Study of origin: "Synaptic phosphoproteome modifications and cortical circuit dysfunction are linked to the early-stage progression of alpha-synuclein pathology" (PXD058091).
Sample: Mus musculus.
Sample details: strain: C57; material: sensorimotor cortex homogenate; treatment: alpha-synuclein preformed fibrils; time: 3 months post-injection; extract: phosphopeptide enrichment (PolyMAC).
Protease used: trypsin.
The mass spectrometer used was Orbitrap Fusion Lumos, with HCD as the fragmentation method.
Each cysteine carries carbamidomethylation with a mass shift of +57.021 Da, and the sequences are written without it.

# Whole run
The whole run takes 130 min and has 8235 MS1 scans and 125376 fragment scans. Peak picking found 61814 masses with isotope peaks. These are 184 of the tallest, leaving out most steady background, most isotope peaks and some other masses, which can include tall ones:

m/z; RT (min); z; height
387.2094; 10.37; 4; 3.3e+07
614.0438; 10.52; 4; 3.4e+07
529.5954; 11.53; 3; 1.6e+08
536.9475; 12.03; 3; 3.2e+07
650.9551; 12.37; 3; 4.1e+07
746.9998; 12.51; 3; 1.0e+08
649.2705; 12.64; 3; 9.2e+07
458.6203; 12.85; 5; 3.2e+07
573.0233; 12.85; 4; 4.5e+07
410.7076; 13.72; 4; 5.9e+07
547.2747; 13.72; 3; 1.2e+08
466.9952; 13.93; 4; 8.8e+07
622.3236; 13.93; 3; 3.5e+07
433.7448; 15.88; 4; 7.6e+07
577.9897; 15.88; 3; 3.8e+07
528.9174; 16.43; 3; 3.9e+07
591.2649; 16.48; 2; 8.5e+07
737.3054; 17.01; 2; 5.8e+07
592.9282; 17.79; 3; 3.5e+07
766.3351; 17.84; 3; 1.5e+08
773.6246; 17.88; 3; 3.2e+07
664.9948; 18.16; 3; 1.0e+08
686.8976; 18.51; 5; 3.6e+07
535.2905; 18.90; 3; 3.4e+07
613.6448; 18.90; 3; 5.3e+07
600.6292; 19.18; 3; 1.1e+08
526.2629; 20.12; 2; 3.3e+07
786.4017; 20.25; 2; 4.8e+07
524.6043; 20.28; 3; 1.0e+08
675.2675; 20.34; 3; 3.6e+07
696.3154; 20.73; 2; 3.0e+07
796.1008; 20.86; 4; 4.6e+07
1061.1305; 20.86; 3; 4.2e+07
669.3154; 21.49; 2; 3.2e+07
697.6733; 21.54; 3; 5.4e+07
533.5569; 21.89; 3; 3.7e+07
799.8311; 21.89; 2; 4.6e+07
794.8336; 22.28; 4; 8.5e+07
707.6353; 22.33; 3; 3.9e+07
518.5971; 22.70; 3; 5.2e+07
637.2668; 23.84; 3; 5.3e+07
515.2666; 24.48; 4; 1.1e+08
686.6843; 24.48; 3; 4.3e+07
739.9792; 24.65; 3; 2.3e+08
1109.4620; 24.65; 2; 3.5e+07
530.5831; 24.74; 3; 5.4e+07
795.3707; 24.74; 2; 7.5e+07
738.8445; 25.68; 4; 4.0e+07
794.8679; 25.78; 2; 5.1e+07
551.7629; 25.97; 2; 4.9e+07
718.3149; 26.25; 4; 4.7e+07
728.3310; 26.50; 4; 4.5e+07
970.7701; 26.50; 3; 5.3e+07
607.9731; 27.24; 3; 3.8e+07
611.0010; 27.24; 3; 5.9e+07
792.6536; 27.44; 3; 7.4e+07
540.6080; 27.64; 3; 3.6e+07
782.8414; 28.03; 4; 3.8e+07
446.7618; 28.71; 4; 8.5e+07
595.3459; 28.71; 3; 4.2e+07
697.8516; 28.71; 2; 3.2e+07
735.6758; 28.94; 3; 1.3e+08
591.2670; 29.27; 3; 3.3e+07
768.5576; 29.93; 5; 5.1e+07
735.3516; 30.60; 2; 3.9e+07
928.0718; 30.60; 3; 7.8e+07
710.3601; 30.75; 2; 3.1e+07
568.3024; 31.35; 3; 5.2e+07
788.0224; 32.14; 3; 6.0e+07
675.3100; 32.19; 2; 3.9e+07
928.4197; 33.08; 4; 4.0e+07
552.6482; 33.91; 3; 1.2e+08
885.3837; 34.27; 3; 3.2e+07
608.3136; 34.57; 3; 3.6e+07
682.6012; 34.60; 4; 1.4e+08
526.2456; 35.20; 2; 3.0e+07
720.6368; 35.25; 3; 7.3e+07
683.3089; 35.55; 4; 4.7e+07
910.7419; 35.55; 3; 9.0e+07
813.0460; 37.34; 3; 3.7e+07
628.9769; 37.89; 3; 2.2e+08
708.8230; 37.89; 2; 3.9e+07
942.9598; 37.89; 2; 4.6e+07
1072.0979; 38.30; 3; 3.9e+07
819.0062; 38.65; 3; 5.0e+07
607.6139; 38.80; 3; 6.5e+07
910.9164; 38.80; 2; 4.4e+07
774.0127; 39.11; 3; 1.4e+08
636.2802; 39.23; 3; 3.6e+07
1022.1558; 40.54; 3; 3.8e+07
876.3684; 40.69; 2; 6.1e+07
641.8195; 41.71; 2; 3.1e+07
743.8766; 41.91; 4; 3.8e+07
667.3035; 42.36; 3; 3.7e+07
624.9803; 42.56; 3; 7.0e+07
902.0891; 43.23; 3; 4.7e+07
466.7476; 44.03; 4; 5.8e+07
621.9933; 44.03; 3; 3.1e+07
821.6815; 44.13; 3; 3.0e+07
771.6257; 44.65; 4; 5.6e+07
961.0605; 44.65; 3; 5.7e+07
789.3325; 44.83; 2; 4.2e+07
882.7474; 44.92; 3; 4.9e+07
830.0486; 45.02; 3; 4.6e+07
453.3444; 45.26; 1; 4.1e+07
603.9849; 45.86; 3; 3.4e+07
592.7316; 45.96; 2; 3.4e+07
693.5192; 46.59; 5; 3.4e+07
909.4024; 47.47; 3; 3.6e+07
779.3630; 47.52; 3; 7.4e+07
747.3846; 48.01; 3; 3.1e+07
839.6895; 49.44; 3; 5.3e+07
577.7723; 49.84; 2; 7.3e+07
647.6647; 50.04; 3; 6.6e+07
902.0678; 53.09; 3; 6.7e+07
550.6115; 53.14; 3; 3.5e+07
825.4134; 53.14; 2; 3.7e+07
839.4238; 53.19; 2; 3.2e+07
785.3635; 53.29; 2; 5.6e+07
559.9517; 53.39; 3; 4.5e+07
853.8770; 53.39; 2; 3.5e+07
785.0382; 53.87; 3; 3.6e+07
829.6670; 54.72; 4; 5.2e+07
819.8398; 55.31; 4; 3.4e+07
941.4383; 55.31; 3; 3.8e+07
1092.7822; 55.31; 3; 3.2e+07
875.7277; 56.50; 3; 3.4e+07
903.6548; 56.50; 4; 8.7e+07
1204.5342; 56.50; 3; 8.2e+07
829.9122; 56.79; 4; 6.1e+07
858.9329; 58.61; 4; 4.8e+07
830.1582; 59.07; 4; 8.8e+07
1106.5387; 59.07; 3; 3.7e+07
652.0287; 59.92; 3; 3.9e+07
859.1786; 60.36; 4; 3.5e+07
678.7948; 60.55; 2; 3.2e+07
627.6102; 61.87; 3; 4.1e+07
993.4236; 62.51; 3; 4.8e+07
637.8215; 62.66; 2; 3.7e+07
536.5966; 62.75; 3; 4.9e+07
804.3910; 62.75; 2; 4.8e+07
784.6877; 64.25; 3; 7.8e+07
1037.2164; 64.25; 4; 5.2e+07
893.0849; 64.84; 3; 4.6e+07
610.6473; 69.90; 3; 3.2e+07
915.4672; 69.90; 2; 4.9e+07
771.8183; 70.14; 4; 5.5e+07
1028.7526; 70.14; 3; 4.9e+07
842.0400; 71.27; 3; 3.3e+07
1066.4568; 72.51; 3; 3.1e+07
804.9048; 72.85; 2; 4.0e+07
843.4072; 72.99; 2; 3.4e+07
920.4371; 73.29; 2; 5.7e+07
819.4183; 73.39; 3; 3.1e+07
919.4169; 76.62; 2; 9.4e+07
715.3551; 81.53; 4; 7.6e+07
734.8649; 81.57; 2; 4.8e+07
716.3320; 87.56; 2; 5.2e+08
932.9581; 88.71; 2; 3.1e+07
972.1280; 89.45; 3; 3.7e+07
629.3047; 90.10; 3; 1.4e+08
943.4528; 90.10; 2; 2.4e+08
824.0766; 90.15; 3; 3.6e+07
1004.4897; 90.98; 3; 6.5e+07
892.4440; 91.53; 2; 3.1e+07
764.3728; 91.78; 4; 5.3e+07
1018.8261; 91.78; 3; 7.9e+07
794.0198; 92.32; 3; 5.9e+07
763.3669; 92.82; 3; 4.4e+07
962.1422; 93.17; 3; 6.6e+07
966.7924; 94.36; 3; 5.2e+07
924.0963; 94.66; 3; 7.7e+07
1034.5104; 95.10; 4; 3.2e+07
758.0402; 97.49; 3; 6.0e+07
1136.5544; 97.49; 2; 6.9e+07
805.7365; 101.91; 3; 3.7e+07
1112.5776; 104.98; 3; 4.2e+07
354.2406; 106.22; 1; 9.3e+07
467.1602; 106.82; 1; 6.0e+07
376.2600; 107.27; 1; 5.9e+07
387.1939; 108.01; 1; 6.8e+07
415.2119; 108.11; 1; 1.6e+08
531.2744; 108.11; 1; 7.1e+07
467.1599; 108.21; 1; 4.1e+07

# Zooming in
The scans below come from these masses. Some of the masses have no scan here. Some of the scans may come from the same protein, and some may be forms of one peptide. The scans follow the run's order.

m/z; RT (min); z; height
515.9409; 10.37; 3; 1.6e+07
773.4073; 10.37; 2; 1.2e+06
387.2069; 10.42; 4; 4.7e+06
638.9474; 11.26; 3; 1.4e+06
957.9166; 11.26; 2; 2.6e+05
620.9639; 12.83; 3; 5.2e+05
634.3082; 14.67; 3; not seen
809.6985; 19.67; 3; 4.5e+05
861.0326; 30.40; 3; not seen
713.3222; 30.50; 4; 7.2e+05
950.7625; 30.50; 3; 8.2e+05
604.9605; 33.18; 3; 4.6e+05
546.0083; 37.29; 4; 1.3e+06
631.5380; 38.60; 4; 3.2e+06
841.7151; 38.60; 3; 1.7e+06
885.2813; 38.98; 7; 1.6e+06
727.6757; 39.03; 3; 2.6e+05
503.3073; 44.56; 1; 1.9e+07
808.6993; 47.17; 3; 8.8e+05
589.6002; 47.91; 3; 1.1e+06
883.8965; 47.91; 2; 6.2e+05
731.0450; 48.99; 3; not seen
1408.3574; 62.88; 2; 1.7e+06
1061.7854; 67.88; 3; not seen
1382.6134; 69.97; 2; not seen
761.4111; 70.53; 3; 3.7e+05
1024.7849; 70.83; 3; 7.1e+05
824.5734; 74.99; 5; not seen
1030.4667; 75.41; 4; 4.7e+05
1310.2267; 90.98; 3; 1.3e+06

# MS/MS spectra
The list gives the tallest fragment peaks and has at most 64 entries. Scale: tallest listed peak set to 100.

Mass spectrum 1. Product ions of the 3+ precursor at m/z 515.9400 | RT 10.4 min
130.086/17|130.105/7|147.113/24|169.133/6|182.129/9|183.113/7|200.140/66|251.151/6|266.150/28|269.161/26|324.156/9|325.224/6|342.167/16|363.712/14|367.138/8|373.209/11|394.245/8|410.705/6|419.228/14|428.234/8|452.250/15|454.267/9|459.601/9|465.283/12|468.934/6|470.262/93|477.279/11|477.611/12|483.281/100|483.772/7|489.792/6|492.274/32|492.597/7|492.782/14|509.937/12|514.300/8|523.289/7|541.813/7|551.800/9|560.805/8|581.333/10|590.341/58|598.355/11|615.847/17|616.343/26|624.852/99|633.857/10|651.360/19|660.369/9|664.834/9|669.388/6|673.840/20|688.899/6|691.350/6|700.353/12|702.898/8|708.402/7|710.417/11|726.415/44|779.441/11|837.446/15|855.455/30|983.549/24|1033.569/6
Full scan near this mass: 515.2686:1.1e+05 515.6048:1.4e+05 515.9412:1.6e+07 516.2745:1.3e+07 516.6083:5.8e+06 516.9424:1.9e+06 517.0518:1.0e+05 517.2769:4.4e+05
Putative peptide: AKS[Phospho]PVKEGAKPPEK
Conf.: 0.99
Fragment annotation: 483.281 [parent-H3PO4+++], 624.852 [y12-H3PO4++], 470.262 [y4], 200.140 [b2], 590.341 [y11++], 726.415 [y7], 492.274 [y9++], 855.455 [y8], 269.161 [b3-H3PO4], 983.549 [y9], 147.113 [y1], 673.840 [y12++], 651.360 [b13-H3PO4++], 130.086 [y1-NH3], 452.250 [y4-H2O], 837.446 [y8-H2O], 419.228 [y8-H2O++], 363.712 [y7++], 465.283 [b5-H3PO4], 700.353 [b13++], 509.937 [parent-H2O+++], 779.441 [b8-H3PO4], 598.355 [y5], 373.209 [y3], 581.333 [y5-NH3], 664.834 [y12-H2O++], 324.156 [PPE internal], 454.267 [PVKE internal], 182.129 [b2-H2O], 394.245 [AKPP internal], 367.138 [b3], 428.234 [y8++], 183.113 [b2-NH3], 708.402 [y7-H2O], 483.772 [y9-NH3++], 541.813 [y10++], 688.899 [y13-H3PO4++], 669.388 [y6], 691.350 [b6], 489.792 [b10-H3PO4++], 325.224 [PVK internal], 410.705 [b7++]

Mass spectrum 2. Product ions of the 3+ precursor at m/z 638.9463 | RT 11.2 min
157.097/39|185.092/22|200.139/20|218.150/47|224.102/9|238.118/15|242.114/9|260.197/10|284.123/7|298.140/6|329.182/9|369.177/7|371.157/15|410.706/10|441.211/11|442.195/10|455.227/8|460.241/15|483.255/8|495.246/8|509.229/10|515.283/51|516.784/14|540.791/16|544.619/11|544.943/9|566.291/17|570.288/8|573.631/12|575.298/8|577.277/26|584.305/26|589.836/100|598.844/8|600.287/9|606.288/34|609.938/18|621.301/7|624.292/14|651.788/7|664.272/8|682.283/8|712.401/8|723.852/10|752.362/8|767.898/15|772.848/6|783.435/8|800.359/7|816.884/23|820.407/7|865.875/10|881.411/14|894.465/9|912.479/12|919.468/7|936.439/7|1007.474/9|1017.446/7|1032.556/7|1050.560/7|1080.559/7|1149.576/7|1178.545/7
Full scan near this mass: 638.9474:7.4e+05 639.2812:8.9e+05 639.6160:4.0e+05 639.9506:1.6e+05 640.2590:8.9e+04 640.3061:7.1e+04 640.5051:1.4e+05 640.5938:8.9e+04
Putative peptide: SPGEAKS[Phospho]PAEAKS[Phospho]PAEAK
Conf.: 0.99
Fragment annotation: 515.283 [y5], 218.150 [y2], 157.097 [a2], 606.288 [parent-H3PO4+++], 584.305 [y6-H3PO4], 816.884 [y16-H3PO4++], 185.092 [b2], 200.139 [y2-H2O], 609.938 [y17+++], 540.791 [y11-H3PO4++], 371.157 [b4], 881.411 [y8], 624.292 [y12-H3PO4++], 912.479 [y9-H3PO4], 441.211 [y8++], 723.852 [y14-H3PO4++], 442.195 [b5], 865.875 [y16++], 329.182 [y3-H2O], 242.114 [b3], 224.102 [b3-H2O], 1007.474 [b11-H3PO4], 483.255 [PGEAK internal], 570.288 [b6], 783.435 [y8-H3PO4], 712.401 [y7-H3PO4], 664.272 [y6-H2O], 682.283 [y6], 1080.559 [y11-H3PO4], 936.439 [b10-H3PO4], 800.359 [b16-H3PO4++], 369.177 [PAEA internal], 1178.545 [y11], 651.788 [b13-H3PO4++], 284.123 [PGE internal], 772.848 [y14++], 298.140 [PAE internal]

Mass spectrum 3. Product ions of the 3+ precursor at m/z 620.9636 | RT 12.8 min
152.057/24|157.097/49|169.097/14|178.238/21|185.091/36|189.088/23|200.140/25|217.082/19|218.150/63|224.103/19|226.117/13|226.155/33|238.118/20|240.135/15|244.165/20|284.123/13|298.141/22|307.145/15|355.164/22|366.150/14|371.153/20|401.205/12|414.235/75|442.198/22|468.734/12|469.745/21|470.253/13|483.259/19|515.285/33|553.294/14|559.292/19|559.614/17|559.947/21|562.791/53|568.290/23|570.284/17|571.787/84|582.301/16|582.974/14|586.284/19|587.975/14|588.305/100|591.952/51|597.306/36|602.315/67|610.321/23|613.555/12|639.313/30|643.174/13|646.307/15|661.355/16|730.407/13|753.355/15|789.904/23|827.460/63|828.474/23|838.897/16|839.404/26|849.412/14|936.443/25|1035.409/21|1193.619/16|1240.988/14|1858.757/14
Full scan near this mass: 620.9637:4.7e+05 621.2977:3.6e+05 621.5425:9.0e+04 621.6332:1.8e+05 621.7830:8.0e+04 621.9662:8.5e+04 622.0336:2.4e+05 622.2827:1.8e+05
Putative peptide: SPGEAKS[Phospho]PAEPKSPAEAK
Conf.: 0.99
Fragment annotation: 588.305 [parent-H3PO4+++], 414.235 [y8++], 602.315 [y6], 827.460 [y8], 218.150 [y2], 562.791 [y11++], 591.952 [y17+++], 157.097 [a2], 597.306 [y12-H3PO4++], 185.091 [b2], 515.285 [y5], 226.155 [PK internal], 639.313 [b7-H3PO4], 839.404 [y16++ isotope], 936.443 [b10-H3PO4], 200.140 [y2-H2O], 789.904 [y16-H3PO4++], 610.321 [PAEPKS internal], 442.198 [b5], 298.141 [PAE internal], 469.745 [y9-H2O++], 371.153 [b4], 224.103 [b3-H2O], 483.259 [PGEAK internal], 570.284 [b6], 838.897 [y16++], 1193.619 [y12-H3PO4], 661.355 [y13-H3PO4++], 646.307 [y12++], 169.097 [PA internal], 284.123 [PGE internal], 730.407 [y7], 401.205 [y4-NH3]

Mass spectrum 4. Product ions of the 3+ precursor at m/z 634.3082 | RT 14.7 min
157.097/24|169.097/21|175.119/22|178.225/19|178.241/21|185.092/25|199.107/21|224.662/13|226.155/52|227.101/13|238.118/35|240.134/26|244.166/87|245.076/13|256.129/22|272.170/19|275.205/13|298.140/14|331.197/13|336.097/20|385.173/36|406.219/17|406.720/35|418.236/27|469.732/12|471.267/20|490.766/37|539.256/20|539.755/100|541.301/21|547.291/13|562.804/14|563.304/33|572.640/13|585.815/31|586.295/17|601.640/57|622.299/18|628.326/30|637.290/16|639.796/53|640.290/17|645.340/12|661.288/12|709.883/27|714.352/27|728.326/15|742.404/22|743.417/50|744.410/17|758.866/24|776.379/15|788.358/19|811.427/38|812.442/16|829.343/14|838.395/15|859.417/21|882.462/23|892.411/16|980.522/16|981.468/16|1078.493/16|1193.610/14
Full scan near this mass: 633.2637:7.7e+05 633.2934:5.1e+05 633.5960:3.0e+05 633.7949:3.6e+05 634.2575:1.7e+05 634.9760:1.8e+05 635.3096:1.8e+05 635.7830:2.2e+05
Putative peptide: SPAEPKS[Phospho]PAEAKSPAEPK
Conf.: 0.99
Fragment annotation: 244.166 [y2], 601.640 [parent-H3PO4+++], 226.155 [y2-H2O], 385.173 [b4], 238.118 [b3-H2O], 628.326 [y6], 709.883 [y14-H3PO4++], 185.092 [b2], 758.866 [y14++], 157.097 [a2], 256.129 [b3], 541.301 [y5], 336.097 [S[Phospho]PA internal], 637.290 [b12++], 776.379 [b8-H3PO4], 298.140 [PAE internal], 562.804 [y11++], 1193.610 [y12-H3PO4]

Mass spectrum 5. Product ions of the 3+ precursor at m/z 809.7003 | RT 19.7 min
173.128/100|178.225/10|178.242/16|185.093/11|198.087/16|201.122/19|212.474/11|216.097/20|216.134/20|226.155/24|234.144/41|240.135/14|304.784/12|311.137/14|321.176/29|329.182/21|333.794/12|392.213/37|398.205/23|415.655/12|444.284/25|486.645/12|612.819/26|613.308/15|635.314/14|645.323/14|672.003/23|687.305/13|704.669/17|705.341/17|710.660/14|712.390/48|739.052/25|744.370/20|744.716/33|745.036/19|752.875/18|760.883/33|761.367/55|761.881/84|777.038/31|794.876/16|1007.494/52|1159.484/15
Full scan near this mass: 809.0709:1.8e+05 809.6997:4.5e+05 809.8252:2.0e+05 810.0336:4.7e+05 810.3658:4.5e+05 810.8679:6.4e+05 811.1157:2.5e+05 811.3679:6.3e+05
Putative peptide: SIQS[Phospho]VKTSRDAS[Phospho]PSSSSAVASSK
Conf.: 0.45
Also possible: SIQSVKTS[Phospho]RDAS[Phospho]PSSSSAVASSK - 0.20; SIQSVKT[Phospho]SRDAS[Phospho]PSSSSAVASSK - 0.10; other - 0.25
The fragments leave the site open.
Fragment annotation for the first candidate: 173.128 [a2], 1007.494 [y11], 234.144 [y2], 392.213 [y4], 777.038 [parent-H3PO4+++], 321.176 [y3], 398.205 [b4-H3PO4], 329.182 [b3], 216.134 [y2-H2O], 201.122 [b2]

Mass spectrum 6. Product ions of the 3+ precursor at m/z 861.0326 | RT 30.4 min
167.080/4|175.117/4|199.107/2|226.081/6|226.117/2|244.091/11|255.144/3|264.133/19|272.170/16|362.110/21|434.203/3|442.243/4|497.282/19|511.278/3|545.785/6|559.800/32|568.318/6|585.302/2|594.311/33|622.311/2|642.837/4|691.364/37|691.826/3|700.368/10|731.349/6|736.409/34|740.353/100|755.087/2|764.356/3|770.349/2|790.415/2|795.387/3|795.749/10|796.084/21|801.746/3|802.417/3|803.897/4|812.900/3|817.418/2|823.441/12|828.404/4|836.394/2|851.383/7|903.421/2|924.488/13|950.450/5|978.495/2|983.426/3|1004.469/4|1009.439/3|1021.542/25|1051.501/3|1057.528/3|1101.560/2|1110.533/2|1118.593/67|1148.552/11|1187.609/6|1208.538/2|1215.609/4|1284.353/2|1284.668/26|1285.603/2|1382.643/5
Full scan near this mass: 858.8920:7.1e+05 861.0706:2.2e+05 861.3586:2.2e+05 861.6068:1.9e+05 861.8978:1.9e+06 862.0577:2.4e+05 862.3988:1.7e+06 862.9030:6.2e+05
Putative peptide: EQGT[Phospho]ESRSST[Phospho]PLPTVSSSAENTR
Conf.: 0.25
Also possible: EQGTES[Phospho]RSST[Phospho]PLPTVSSSAENTR - 0.15; EQGTESRSS[Phospho]T[Phospho]PLPTVSSSAENTR - 0.15; EQGTESRS[Phospho]ST[Phospho]PLPTVSSSAENTR - 0.10; other - 0.35
The fragments leave the site open.
Fragment annotation for the first candidate: 1148.552 [y11], 851.383 [y8], 950.450 [y9], 175.117 [y1], 1051.501 [y10], 764.356 [y7], 770.349 [y14++], 622.311 [y12-H2O++]

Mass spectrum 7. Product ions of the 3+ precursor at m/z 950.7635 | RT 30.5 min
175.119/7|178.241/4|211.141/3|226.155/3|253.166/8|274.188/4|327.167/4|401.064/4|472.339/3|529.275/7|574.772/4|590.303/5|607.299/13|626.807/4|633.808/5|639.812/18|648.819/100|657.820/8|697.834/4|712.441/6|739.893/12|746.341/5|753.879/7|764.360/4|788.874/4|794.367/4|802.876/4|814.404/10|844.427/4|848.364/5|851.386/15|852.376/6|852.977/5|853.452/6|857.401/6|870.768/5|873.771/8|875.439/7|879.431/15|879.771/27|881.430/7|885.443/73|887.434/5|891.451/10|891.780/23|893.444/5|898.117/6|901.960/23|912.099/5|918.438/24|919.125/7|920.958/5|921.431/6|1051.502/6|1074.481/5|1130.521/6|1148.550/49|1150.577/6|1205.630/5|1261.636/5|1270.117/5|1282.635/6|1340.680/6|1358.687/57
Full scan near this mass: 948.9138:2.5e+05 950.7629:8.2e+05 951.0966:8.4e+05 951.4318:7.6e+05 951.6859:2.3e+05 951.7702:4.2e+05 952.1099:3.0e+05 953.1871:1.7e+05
Putative peptide: LREQGTESRSS[Phospho]T[Phospho]PLPTVSSSAENTR
Conf.: 0.45
Also possible: LREQGTESRS[Phospho]ST[Phospho]PLPTVSSSAENTR - 0.35; LREQGTES[Phospho]RSST[Phospho]PLPTVSSSAENTR - 0.10; other - 0.10
The fragments leave the site open.
Fragment annotation for the first candidate: 1358.687 [y13], 1148.550 [y11], 851.386 [y8], 607.299 [b11-H3PO4++], 814.404 [b7], 253.166 [b2-NH3], 175.119 [y1], 529.275 [b9++], 1340.680 [y13-H2O], 1051.502 [y10], 1261.636 [y12], 746.341 [y7-H2O], 802.876 [b14-H3PO4++], 764.360 [y7]

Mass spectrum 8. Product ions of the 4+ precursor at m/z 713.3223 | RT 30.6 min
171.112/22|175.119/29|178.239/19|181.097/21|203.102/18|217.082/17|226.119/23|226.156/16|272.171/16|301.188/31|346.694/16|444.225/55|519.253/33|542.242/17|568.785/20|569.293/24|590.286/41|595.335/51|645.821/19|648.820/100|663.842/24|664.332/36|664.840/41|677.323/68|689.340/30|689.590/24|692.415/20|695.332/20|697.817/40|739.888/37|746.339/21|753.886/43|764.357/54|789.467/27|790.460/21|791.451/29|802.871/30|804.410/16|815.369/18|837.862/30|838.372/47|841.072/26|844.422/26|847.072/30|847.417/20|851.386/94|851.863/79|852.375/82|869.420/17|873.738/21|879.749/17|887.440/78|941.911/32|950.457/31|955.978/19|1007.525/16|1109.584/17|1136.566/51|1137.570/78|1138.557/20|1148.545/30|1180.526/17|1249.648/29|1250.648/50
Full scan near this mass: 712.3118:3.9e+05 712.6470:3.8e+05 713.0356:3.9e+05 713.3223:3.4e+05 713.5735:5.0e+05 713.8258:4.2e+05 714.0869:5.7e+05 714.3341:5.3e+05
Putative peptide: LREQGT[Phospho]ESRSST[Phospho]PLPTVSSSAENTR
Conf.: 0.15
Also possible: LREQGTES[Phospho]RSST[Phospho]PLPTVSSSAENTR - 0.10; LREQGTESRS[Phospho]ST[Phospho]PLPTVSSSAENTR - 0.10; LREQGTESRSS[Phospho]T[Phospho]PLPTVSSSAENTR - 0.10; other - 0.55
The fragments leave the site open.
Fragment annotation for the first candidate: 851.386 [y8], 851.863 [b14++], 677.323 [y6], 764.357 [y7], 590.286 [y5], 697.817 [b12-H3PO4++], 519.253 [y4], 941.911 [b16-H2O++], 950.457 [y9], 1148.545 [y11], 802.871 [b14-H3PO4++], 175.119 [y1], 746.339 [y7-H2O]

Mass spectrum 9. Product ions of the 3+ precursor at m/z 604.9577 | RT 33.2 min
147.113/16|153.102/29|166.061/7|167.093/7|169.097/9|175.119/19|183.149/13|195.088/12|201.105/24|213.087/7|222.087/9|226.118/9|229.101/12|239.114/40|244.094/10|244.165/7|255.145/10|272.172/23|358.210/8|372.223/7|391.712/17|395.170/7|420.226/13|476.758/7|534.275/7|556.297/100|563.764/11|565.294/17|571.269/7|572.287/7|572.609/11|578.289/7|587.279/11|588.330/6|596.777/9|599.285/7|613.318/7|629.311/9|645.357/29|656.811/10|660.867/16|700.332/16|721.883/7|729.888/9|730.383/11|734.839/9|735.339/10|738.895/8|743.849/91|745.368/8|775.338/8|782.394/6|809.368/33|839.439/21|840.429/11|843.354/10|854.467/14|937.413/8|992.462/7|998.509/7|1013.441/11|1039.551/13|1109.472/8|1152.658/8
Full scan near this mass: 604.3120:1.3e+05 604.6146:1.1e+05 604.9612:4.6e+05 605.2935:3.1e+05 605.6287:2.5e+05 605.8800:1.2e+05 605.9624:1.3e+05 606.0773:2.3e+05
Putative peptide: THSS[Phospho]PALSLGHGPVTGSK
Conf.: 0.75
Also possible: THS[Phospho]SPALSLGHGPVTGSK - 0.20
The fragments leave the site open.
Fragment annotation for the first candidate: 239.114 [b2], 645.357 [y7], 839.439 [y9], 391.712 [y8++], 660.867 [y14++], 147.113 [y1], 1039.551 [y11], 420.226 [y9++], 1013.441 [b10-H2O], 738.895 [y16-H3PO4++], 599.285 [parent-NH3+++], 476.758 [y10++], 395.170 [b4-H3PO4], 588.330 [y6]

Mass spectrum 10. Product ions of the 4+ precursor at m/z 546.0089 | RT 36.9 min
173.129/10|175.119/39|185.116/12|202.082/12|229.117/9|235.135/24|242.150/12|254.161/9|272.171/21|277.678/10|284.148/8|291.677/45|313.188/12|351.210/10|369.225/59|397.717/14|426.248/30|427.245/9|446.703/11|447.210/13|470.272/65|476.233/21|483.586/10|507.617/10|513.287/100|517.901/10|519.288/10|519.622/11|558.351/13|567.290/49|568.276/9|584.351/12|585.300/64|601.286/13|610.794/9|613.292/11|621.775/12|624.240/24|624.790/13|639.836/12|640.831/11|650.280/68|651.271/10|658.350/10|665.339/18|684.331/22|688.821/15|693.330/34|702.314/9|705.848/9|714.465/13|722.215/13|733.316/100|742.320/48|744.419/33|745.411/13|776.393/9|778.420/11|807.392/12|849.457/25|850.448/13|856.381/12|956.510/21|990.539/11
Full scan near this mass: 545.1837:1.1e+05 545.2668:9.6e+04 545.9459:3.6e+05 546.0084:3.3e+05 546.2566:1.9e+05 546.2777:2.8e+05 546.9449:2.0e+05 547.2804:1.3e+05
Putative peptide: SGGDTHS[Phospho]PPRGLGPSIDTPPR
Conf.: 0.65
Also possible: SGGDT[Phospho]HSPPRGLGPSIDTPPR - 0.30
The fragments leave the site open.
Fragment annotation for the first candidate: 733.316 [b15-H2O++], 650.280 [b13++], 470.272 [y4], 585.300 [y5], 369.225 [y3], 567.290 [y5-H2O], 742.320 [b15++], 175.119 [y1], 693.330 [b15-H3PO4++], 624.240 [b7-H3PO4], 272.171 [y2], 601.286 [b13-H3PO4++], 722.215 [b7], 202.082 [b3], 856.381 [b17++], 807.392 [b17-H3PO4++], 185.116 [y3++], 568.276 [y5-NH3], 229.117 [ID internal], 254.161 [y2-H2O], 284.148 [y5-H2O++]
Apparently also in the isolation window: AAVAIQSQFR/2 at m/z 545.80, with 242.150 [b3], 313.188 [b4], 665.339 [y5], 778.420 [y6], 849.457 [y7]

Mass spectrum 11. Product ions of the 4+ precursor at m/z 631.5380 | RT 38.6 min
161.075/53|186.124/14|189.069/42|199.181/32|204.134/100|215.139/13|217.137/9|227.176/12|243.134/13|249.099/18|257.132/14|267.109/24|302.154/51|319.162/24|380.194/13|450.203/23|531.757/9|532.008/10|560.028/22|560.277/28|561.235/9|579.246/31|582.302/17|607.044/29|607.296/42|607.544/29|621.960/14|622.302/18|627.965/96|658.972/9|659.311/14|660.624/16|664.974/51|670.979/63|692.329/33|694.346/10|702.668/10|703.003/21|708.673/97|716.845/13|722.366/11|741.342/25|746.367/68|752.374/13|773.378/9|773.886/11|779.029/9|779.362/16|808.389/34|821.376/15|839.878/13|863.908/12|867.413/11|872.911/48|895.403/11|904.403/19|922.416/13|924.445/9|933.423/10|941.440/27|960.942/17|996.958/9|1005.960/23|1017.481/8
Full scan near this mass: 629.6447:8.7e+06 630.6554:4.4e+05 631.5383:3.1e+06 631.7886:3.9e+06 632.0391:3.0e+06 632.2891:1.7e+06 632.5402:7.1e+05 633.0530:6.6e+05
Putative peptide: GMIIEHEGDRPAS[Phospho]KTEIEMDGK
Conf.: 0.95
Fragment annotation: 204.134 [y2], 161.075 [a2], 302.154 [b3], 872.911 [y16-H3PO4++], 189.069 [b2], 607.296 [parent-H3PO4++++ isotope], 808.389 [y15-H3PO4++], 692.329 [y6], 199.181 [II-CO internal], 579.246 [y5], 607.544 [parent-H3PO4++++ 2nd isotope], 607.044 [parent-H3PO4++++], 560.277 [y10-H3PO4++], 941.440 [y17-H3PO4++], 319.162 [y3], 267.109 [EH internal], 1005.960 [y18-H3PO4++], 450.203 [y4], 904.403 [y8-H2O], 249.099 [EH-H2O internal], 660.624 [y17+++], 779.362 [y20+++ isotope], 821.376 [y7], 186.124 [y2-H2O], 922.416 [y8], 215.139 [IE-CO internal], 752.374 [b14-H3PO4++], 380.194 [IEH internal], 243.134 [IE internal], 227.176 [II internal], 722.366 [y13-H3PO4++], 867.413 [b8], 561.235 [y5-H2O], 779.029 [y20+++]

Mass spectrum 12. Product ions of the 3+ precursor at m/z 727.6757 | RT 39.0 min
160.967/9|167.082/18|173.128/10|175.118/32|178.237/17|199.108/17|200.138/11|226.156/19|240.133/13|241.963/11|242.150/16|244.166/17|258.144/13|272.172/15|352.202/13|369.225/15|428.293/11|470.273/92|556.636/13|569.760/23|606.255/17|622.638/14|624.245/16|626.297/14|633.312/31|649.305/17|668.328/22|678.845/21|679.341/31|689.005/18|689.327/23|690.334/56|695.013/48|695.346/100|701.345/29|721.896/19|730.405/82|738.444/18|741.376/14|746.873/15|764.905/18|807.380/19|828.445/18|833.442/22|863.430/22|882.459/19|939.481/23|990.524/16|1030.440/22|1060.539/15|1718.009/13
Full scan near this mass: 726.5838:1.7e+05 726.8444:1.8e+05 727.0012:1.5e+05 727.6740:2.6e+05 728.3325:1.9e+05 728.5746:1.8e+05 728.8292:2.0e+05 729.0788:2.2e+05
Putative peptide: SGGDTHS[Phospho]PPRGLGPSIDTPPR
Conf.: 0.90
Fragment annotation: 695.346 [parent-H3PO4+++ isotope], 470.273 [y4], 730.405 [y14++], 695.013 [parent-H3PO4+++], 175.118 [y1], 939.481 [y9], 833.442 [y16-H3PO4++], 807.380 [b17-H3PO4++], 721.896 [y14-NH3++], 882.459 [y8], 624.245 [b7-H3PO4], 369.225 [y3], 272.172 [y2], 352.202 [y3-NH3]

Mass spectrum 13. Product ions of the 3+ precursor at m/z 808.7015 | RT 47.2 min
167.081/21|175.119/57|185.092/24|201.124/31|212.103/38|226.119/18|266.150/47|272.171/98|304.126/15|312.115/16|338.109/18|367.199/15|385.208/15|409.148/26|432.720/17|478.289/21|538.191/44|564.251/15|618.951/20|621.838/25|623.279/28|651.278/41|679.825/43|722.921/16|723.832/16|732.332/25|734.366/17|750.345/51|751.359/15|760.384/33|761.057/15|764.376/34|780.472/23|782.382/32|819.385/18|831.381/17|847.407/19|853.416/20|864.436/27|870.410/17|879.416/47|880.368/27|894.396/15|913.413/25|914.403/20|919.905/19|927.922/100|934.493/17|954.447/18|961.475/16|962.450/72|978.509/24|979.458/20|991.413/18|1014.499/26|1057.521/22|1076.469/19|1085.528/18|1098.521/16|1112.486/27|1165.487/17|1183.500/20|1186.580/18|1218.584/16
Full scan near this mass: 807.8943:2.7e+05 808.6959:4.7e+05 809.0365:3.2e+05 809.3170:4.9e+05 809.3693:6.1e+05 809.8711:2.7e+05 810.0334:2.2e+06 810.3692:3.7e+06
Putative peptide: LSTTPS[Phospho]PTNSLHEDGVDDFRR
Conf.: 0.85
Also possible: other - 0.15
Fragment annotation: 175.119 [y1], 879.416 [y15++], 679.825 [y11++], 201.124 [b2], 623.279 [y10++], 1112.486 [y19++], 864.436 [y7], 478.289 [y3], 979.458 [y8], 847.407 [y7-NH3], 870.410 [y15-H2O++], 432.720 [y7++], 385.208 [b4-H2O]

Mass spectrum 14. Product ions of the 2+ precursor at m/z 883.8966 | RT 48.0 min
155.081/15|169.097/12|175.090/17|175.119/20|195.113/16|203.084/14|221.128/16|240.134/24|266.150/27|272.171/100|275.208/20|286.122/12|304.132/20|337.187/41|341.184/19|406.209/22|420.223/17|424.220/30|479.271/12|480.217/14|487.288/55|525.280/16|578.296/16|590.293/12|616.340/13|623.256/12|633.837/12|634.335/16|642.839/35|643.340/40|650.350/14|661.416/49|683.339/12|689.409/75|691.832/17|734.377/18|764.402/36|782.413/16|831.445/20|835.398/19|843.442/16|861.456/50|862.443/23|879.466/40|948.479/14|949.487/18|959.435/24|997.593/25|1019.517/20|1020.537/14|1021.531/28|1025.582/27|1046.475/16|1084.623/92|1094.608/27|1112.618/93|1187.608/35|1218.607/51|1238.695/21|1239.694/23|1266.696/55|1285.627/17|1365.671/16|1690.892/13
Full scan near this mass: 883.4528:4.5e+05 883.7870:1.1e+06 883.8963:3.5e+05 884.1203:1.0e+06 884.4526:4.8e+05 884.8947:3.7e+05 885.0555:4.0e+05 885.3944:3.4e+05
Putative peptide: MATFGS[Phospho]AGSINYPDKK
Conf.: 0.98
Fragment annotation: 487.288 [y4], 1218.607 [y12-H3PO4], 1021.531 [y9], 304.132 [b3], 275.208 [y2], 175.090 [a2], 1365.671 [y13-H3PO4], 650.350 [y5], 203.084 [b2], 286.122 [b3-H2O], 683.339 [y13-H3PO4++]

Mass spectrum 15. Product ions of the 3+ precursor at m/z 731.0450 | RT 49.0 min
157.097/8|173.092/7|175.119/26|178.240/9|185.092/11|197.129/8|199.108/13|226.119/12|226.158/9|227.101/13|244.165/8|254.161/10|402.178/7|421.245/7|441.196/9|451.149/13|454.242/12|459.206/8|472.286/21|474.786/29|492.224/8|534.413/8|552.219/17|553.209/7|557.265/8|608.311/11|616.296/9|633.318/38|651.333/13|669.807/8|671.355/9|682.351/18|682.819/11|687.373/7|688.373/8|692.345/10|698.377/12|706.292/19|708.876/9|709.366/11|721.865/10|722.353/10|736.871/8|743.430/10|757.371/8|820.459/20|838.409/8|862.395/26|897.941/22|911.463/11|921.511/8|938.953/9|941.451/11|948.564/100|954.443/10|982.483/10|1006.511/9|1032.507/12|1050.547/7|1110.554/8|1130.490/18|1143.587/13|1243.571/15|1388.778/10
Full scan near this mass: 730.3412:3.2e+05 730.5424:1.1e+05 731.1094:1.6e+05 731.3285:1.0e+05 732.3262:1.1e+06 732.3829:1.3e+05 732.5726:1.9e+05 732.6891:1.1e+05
Putative peptide: LRS[Phospho]DPGPPTEIPGPRPSPLK
Conf.: 0.90
Fragment annotation: 948.564 [y9], 474.786 [y9++], 820.459 [y16++], 706.292 [b6], 1130.490 [b10], 552.219 [b4], 1243.571 [b11], 454.242 [b4-H3PO4], 1032.507 [b10-H3PO4], 608.311 [b6-H3PO4], 743.430 [y14++], 1388.778 [y13], 492.224 [b9-H2O++], 402.178 [b7++]

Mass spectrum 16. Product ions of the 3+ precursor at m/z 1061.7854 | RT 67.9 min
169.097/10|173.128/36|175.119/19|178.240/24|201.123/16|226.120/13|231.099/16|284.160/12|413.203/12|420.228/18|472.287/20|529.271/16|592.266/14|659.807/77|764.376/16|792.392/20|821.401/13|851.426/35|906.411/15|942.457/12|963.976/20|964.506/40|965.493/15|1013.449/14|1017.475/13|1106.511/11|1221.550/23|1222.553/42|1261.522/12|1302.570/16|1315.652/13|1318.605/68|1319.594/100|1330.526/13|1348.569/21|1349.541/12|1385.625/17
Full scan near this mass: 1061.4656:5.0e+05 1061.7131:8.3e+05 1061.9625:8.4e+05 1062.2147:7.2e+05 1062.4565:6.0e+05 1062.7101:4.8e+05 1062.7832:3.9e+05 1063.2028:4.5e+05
Putative peptide: SLTEMSSDFGHSS[Phospho]PPPQPPSMNSLSSENR
Conf.: 0.40
Also possible: SLTEMS[Phospho]SDFGHSSPPPQPPSMNSLSSENR - 0.15; SLTEMSS[Phospho]DFGHSSPPPQPPSMNSLSSENR - 0.15; SLTEMSSDFGHS[Phospho]SPPPQPPSMNSLSSENR - 0.10; other - 0.20
The fragments leave the site open.
Fragment annotation for the first candidate: 659.807 [y12++], 1318.605 [y12], 173.128 [a2], 1221.550 [y11], 792.392 [y7], 175.119 [y1], 231.099 [TE internal], 201.123 [b2], 592.266 [y5], 226.120 [PQ internal], 413.203 [b4-H2O], 284.160 [b3-H2O], 1261.522 [b12-H2O]

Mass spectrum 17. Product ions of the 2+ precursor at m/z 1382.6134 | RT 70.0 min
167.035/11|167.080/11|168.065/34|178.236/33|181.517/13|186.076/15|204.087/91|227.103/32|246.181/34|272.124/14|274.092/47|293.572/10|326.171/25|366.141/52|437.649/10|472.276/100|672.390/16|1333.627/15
Putative peptide: AEALSSLHGDDQDS[Phospho]EDEVLTVPEVK selected as M+1
Conf.: 0.25
Also possible: AEALSS[Phospho]LHGDDQDSEDEVLTVPEVK selected as M+1 - 0.15; AEALS[Phospho]SLHGDDQDSEDEVLTVPEVK selected as M+1 - 0.15; other - 0.45
The fragments leave the site open.
Fragment annotation for the first candidate: 472.276 [y4], 246.181 [y2], 326.171 [VPE internal], 672.390 [y6], 272.124 [b3]

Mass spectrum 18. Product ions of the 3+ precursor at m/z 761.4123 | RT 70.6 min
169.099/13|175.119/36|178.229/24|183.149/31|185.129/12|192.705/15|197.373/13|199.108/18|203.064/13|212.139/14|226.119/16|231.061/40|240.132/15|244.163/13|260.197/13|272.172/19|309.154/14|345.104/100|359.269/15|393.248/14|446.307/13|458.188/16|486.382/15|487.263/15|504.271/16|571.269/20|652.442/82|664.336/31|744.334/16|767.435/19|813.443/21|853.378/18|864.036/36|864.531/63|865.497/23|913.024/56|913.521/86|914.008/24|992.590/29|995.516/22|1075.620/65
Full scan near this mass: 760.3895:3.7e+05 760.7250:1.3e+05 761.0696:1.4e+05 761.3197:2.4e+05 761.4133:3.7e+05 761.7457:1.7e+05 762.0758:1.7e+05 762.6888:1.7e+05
Putative peptide: DDNLPLTEAVRPKT[Phospho]PPVVIK
Conf.: 0.75
Also possible: DDNLPLT[Phospho]EAVRPKTPPVVIK - 0.10
The fragments leave the site open.
Fragment annotation for the first candidate: 345.104 [b3], 913.521 [y16++ isotope], 652.442 [y6], 864.531 [y16-H3PO4++ isotope], 913.024 [y16++], 231.061 [b2], 864.036 [y16-H3PO4++], 458.188 [b4], 359.269 [y3], 393.248 [PPVV internal], 260.197 [y2], 203.064 [a2]

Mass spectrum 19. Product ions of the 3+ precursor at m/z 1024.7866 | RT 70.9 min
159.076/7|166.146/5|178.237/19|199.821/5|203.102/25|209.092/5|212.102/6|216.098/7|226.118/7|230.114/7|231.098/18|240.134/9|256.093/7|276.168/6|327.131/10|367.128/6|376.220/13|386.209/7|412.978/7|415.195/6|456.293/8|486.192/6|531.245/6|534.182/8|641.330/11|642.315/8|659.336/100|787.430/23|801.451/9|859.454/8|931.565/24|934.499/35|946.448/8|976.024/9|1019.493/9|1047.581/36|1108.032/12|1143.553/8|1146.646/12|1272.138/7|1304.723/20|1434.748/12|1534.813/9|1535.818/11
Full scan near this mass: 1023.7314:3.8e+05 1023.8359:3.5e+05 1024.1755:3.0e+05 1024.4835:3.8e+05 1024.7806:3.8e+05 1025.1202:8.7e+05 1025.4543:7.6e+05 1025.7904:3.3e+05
Putative peptide: TEDGTANAGS[Phospho]DYEFTEGTVIFKPGETQK
Conf.: 0.85
Also possible: other - 0.15
Fragment annotation: 659.336 [y6], 1047.581 [y9], 934.499 [y8], 203.102 [a2], 787.430 [y7], 1304.723 [y12], 231.098 [b2], 376.220 [y3], 1108.032 [y20-H3PO4++], 1146.646 [y10], 641.330 [y6-H2O], 1535.818 [y14 isotope], 1534.813 [y14], 1143.553 [y21-H3PO4++], 642.315 [y6-NH3], 159.076 [GT internal], 230.114 [TQ internal], 212.102 [TQ-H2O internal], 276.168 [FK internal]

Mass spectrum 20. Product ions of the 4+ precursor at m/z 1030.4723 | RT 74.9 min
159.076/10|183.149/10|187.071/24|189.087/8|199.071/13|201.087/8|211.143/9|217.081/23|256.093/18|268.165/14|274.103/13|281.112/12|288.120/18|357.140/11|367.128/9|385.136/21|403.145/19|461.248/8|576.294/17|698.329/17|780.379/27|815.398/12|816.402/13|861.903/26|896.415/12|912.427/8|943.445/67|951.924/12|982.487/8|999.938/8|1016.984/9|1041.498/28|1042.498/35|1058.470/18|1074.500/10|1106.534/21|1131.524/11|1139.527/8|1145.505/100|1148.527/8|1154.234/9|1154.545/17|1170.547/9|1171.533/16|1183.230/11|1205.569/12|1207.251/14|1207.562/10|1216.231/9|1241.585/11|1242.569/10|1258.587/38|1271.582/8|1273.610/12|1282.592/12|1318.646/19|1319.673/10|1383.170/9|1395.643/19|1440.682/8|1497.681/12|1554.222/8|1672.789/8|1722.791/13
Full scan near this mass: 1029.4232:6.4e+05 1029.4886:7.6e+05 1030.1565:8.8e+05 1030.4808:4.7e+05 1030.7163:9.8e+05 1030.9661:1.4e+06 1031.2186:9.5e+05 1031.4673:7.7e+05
Putative peptide: ADSEASSGPLLDDKASSKNDLQS[Phospho]PTEHISDYGFGGVMGR
Conf.: 0.90
Fragment annotation: 1145.505 [y11], 943.445 [y9], 1258.587 [y12], 1042.498 [b21-H2O++], 780.379 [y8], 861.903 [y16++], 187.071 [b2], 217.081 [SE internal], 385.136 [b4-H2O], 1106.534 [b22-H2O++], 1395.643 [y13], 403.145 [b4], 288.120 [SEA internal], 1058.470 [y10], 256.093 [b3-H2O], 698.329 [y13++], 576.294 [y6], 268.165 [GPL internal], 199.071 [SE-H2O internal], 274.103 [b3], 1722.791 [y16], 1282.592 [y36+++], 896.415 [y17-H3PO4++], 1131.524 [y21-H3PO4++], 183.149 [PL-CO internal], 1074.500 [y20-H3PO4++], 159.076 [a2], 211.143 [PL internal], 1016.984 [y19-H3PO4++], 201.087 [EA internal], 189.087 [SE-CO internal]

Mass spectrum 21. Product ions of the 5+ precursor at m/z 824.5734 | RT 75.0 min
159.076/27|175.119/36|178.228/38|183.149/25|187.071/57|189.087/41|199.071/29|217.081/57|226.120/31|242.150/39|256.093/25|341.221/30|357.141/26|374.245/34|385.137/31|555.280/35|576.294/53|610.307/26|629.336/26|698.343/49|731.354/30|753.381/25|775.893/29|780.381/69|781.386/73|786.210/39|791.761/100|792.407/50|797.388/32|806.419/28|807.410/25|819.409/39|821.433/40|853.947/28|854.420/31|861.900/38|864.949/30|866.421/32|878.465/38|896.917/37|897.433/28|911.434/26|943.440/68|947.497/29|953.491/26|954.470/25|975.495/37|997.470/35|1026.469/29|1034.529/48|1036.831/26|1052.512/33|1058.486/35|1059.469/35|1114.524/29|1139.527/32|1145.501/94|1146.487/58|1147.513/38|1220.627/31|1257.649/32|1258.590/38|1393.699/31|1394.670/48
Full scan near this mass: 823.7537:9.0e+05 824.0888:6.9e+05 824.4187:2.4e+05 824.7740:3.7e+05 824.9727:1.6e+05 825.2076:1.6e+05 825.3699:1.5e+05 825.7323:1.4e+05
Putative peptide: ADSEASSGPLLDDKASSKNDLQS[Phospho]PTEHISDYGFGGVMGR
Conf.: 0.20
Also possible: ADSEASS[Phospho]GPLLDDKASSKNDLQSPTEHISDYGFGGVMGR - 0.10; ADS[Phospho]EASSGPLLDDKASSKNDLQSPTEHISDYGFGGVMGR - 0.10; ADSEAS[Phospho]SGPLLDDKASSKNDLQSPTEHISDYGFGGVMGR - 0.10; other - 0.50
The fragments leave the site open.
Fragment annotation for the first candidate: 1145.501 [y11], 780.381 [y8], 943.440 [y9], 187.071 [b2], 576.294 [y6], 861.900 [y16++], 1258.590 [y12], 175.119 [y1], 1058.486 [y10], 1059.469 [b30+++], 385.137 [b4-H2O], 159.076 [a2], 256.093 [b3-H2O]

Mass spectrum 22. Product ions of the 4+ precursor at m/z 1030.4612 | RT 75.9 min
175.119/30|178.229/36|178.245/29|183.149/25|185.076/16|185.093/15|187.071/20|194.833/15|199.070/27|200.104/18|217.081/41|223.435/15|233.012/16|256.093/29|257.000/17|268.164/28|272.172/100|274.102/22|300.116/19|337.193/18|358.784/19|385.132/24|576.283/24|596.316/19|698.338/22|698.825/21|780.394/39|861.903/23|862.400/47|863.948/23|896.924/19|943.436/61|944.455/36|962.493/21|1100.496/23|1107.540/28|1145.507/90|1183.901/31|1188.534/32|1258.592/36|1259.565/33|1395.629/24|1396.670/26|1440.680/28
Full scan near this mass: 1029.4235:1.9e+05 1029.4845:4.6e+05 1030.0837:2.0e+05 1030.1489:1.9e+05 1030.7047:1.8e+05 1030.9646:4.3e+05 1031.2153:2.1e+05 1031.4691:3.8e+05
Putative peptide: ADSEASSGPLLDDKASSKNDLQS[Phospho]PTEHISDYGFGGVMGR
Conf.: 0.40
Also possible: ADSEASS[Phospho]GPLLDDKASSKNDLQSPTEHISDYGFGGVMGR - 0.15; ADSEASSGPLLDDKASS[Phospho]KNDLQSPTEHISDYGFGGVMGR - 0.10; ADSEASSGPLLDDKAS[Phospho]SKNDLQSPTEHISDYGFGGVMGR - 0.10; other - 0.25
The fragments leave the site open.
Fragment annotation for the first candidate: 1145.507 [y11], 943.436 [y9], 780.394 [y8], 1258.592 [y12], 175.119 [y1], 256.093 [b3-H2O], 268.164 [GPL internal], 1395.629 [y13], 576.283 [y6], 385.132 [b4-H2O], 861.903 [y16++], 698.338 [y13++], 274.102 [b3], 187.071 [b2]

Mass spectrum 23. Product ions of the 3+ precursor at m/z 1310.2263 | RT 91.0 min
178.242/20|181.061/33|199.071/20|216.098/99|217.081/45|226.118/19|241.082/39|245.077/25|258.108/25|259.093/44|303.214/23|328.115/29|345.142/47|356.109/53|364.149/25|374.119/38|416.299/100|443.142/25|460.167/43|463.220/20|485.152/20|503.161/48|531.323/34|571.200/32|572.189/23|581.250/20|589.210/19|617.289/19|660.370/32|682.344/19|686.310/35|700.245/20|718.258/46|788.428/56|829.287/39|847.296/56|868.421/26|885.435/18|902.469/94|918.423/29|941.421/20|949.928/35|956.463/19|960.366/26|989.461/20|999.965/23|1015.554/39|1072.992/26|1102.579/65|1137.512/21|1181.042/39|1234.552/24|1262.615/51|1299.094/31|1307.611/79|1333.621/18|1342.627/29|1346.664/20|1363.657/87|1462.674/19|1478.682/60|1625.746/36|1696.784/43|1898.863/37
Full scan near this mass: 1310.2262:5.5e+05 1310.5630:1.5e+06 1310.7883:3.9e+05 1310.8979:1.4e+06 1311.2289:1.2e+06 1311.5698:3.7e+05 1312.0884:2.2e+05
Putative peptide: SQEDEEEISTS[Phospho]PGVSEFVSDAFDTCSLNQEDLRK
Conf.: 0.70
Also possible: SQEDEEEIS[Phospho]TSPGVSEFVSDAFDTCSLNQEDLRK - 0.15; SQEDEEEIST[Phospho]SPGVSEFVSDAFDTCSLNQEDLRK - 0.10
The fragments leave the site open.
Fragment annotation for the first candidate: 416.299 [y3], 216.098 [b2], 902.469 [y7], 1363.657 [y11], 1307.611 [y23++], 1102.579 [y9], 1478.682 [y12], 788.428 [y6], 847.296 [b7], 356.109 [EDE-H2O internal], 1262.615 [y10], 503.161 [EDEE internal], 345.142 [b3], 718.258 [b6], 217.081 [SE internal], 259.093 [EE internal], 1696.784 [y14], 460.167 [b4], 829.287 [b7-H2O], 241.082 [EE-H2O internal], 1015.554 [y8], 1181.042 [y20++], 374.119 [EDE internal], 1898.863 [y16], 1625.746 [y13], 949.928 [y16++], 531.323 [y4], 660.370 [y5], 571.200 [b5-H2O], 1299.094 [y23-NH3++], 328.115 [b3-NH3], 1072.992 [y18++], 960.366 [b8], 443.142 [b4-NH3], 364.149 [SEF internal], 245.077 [ED internal], 258.108 [QE internal], 303.214 [y2], 572.189 [b5-NH3], 1137.512 [y19++], 199.071 [b2-NH3], 463.220 [VSEF internal], 941.421 [y16-NH3++], 700.245 [b6-H2O], 1346.664 [y11-NH3], 589.210 [b5], 617.289 [PGVSEF internal], 682.344 [y11++], 885.435 [y7-NH3]

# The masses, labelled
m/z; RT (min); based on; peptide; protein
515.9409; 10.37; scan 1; AKS[Phospho]PVKEGAKPPEK; Nefh
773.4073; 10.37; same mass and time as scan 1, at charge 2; AKS[Phospho]PVKEGAKPPEK; Nefh
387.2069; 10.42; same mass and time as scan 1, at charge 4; AKS[Phospho]PVKEGAKPPEK; Nefh
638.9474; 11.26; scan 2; SPGEAKS[Phospho]PAEAKS[Phospho]PAEAK; Nefh
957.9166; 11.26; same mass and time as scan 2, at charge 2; SPGEAKS[Phospho]PAEAKS[Phospho]PAEAK; Nefh
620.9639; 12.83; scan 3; SPGEAKS[Phospho]PAEPKSPAEAK; Nefh
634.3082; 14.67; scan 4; SPAEPKS[Phospho]PAEAKSPAEPK; Nefh
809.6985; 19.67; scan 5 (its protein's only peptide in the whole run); SIQS[Phospho]VKTSRDAS[Phospho]PSSSSAVASSK (only a guess); Pphln1, if the peptide is right (rests on one peptide)
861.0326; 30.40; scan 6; EQGT[Phospho]ESRSST[Phospho]PLPTVSSSAENTR (only a guess); Tmpo, if the peptide is right
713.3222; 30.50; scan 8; LREQGT[Phospho]ESRSST[Phospho]PLPTVSSSAENTR (only a guess); Tmpo, if the peptide is right
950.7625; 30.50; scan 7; LREQGTESRSS[Phospho]T[Phospho]PLPTVSSSAENTR (site uncertain); Tmpo
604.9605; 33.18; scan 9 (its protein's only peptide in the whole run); THSS[Phospho]PALSLGHGPVTGSK (site uncertain); Psd2 (rests on one peptide)
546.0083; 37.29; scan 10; SGGDTHS[Phospho]PPRGLGPSIDTPPR (site uncertain); Srgap3
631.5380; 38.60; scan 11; GMIIEHEGDRPAS[Phospho]KTEIEMDGK; Slc8a1
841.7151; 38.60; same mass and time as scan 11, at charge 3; GMIIEHEGDRPAS[Phospho]KTEIEMDGK; Slc8a1
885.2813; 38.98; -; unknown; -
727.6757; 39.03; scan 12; SGGDTHS[Phospho]PPRGLGPSIDTPPR; Srgap3
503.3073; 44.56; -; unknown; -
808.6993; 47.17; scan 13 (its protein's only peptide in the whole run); LSTTPS[Phospho]PTNSLHEDGVDDFRR; Tox4 (rests on one peptide)
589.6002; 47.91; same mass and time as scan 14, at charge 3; MATFGS[Phospho]AGSINYPDKK; Srgap3
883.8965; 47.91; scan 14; MATFGS[Phospho]AGSINYPDKK; Srgap3
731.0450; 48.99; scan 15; LRS[Phospho]DPGPPTEIPGPRPSPLK; Fgd1
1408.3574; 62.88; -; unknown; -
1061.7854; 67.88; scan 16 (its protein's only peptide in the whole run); SLTEMSSDFGHSS[Phospho]PPPQPPSMNSLSSENR (site uncertain); Cyld (rests on one peptide)
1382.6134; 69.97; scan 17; AEALSSLHGDDQDS[Phospho]EDEVLTVPEVK selected as M+1 (only a guess); Igf2r, if the peptide is right
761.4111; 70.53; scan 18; DDNLPLTEAVRPKT[Phospho]PPVVIK (site uncertain); Syap1
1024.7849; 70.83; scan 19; TEDGTANAGS[Phospho]DYEFTEGTVIFKPGETQK; a variant or close relative of Slc8a1
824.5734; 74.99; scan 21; ADSEASSGPLLDDKASSKNDLQS[Phospho]PTEHISDYGFGGVMGR (only a guess); Srgap3, if the peptide is right
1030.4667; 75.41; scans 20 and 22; ADSEASSGPLLDDKASSKNDLQS[Phospho]PTEHISDYGFGGVMGR; Srgap3
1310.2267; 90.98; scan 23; SQEDEEEISTS[Phospho]PGVSEFVSDAFDTCSLNQEDLRK (site uncertain); Syap1

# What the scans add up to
- Scans 1, 2, 3 and 4: 4 peptides of Neurofilament heavy polypeptide (Nefh, P19246). These scans cover residues 565-582, 679-696, 745-762 and 813-826 of its 1090 residues.
- Scans 10, 12, 14 and 20: 3 peptides of SLIT-ROBO Rho GTPase-activating protein 3 (Srgap3, Q812A2). These scans cover residues 815-853, 868-888 and 914-929 of its 1099 residues. Scans 21 and 22 may belong here too.
- Scans 11 and 19: 2 peptides of Sodium/calcium exchanger 1 (Slc8a1, P70414) or of its close relatives.
- Scans 18 and 23: 2 peptides of Synapse-associated protein 1 (Syap1, Q9D5V6). These scans cover residues 249-268 and 273-306 of its 365 residues.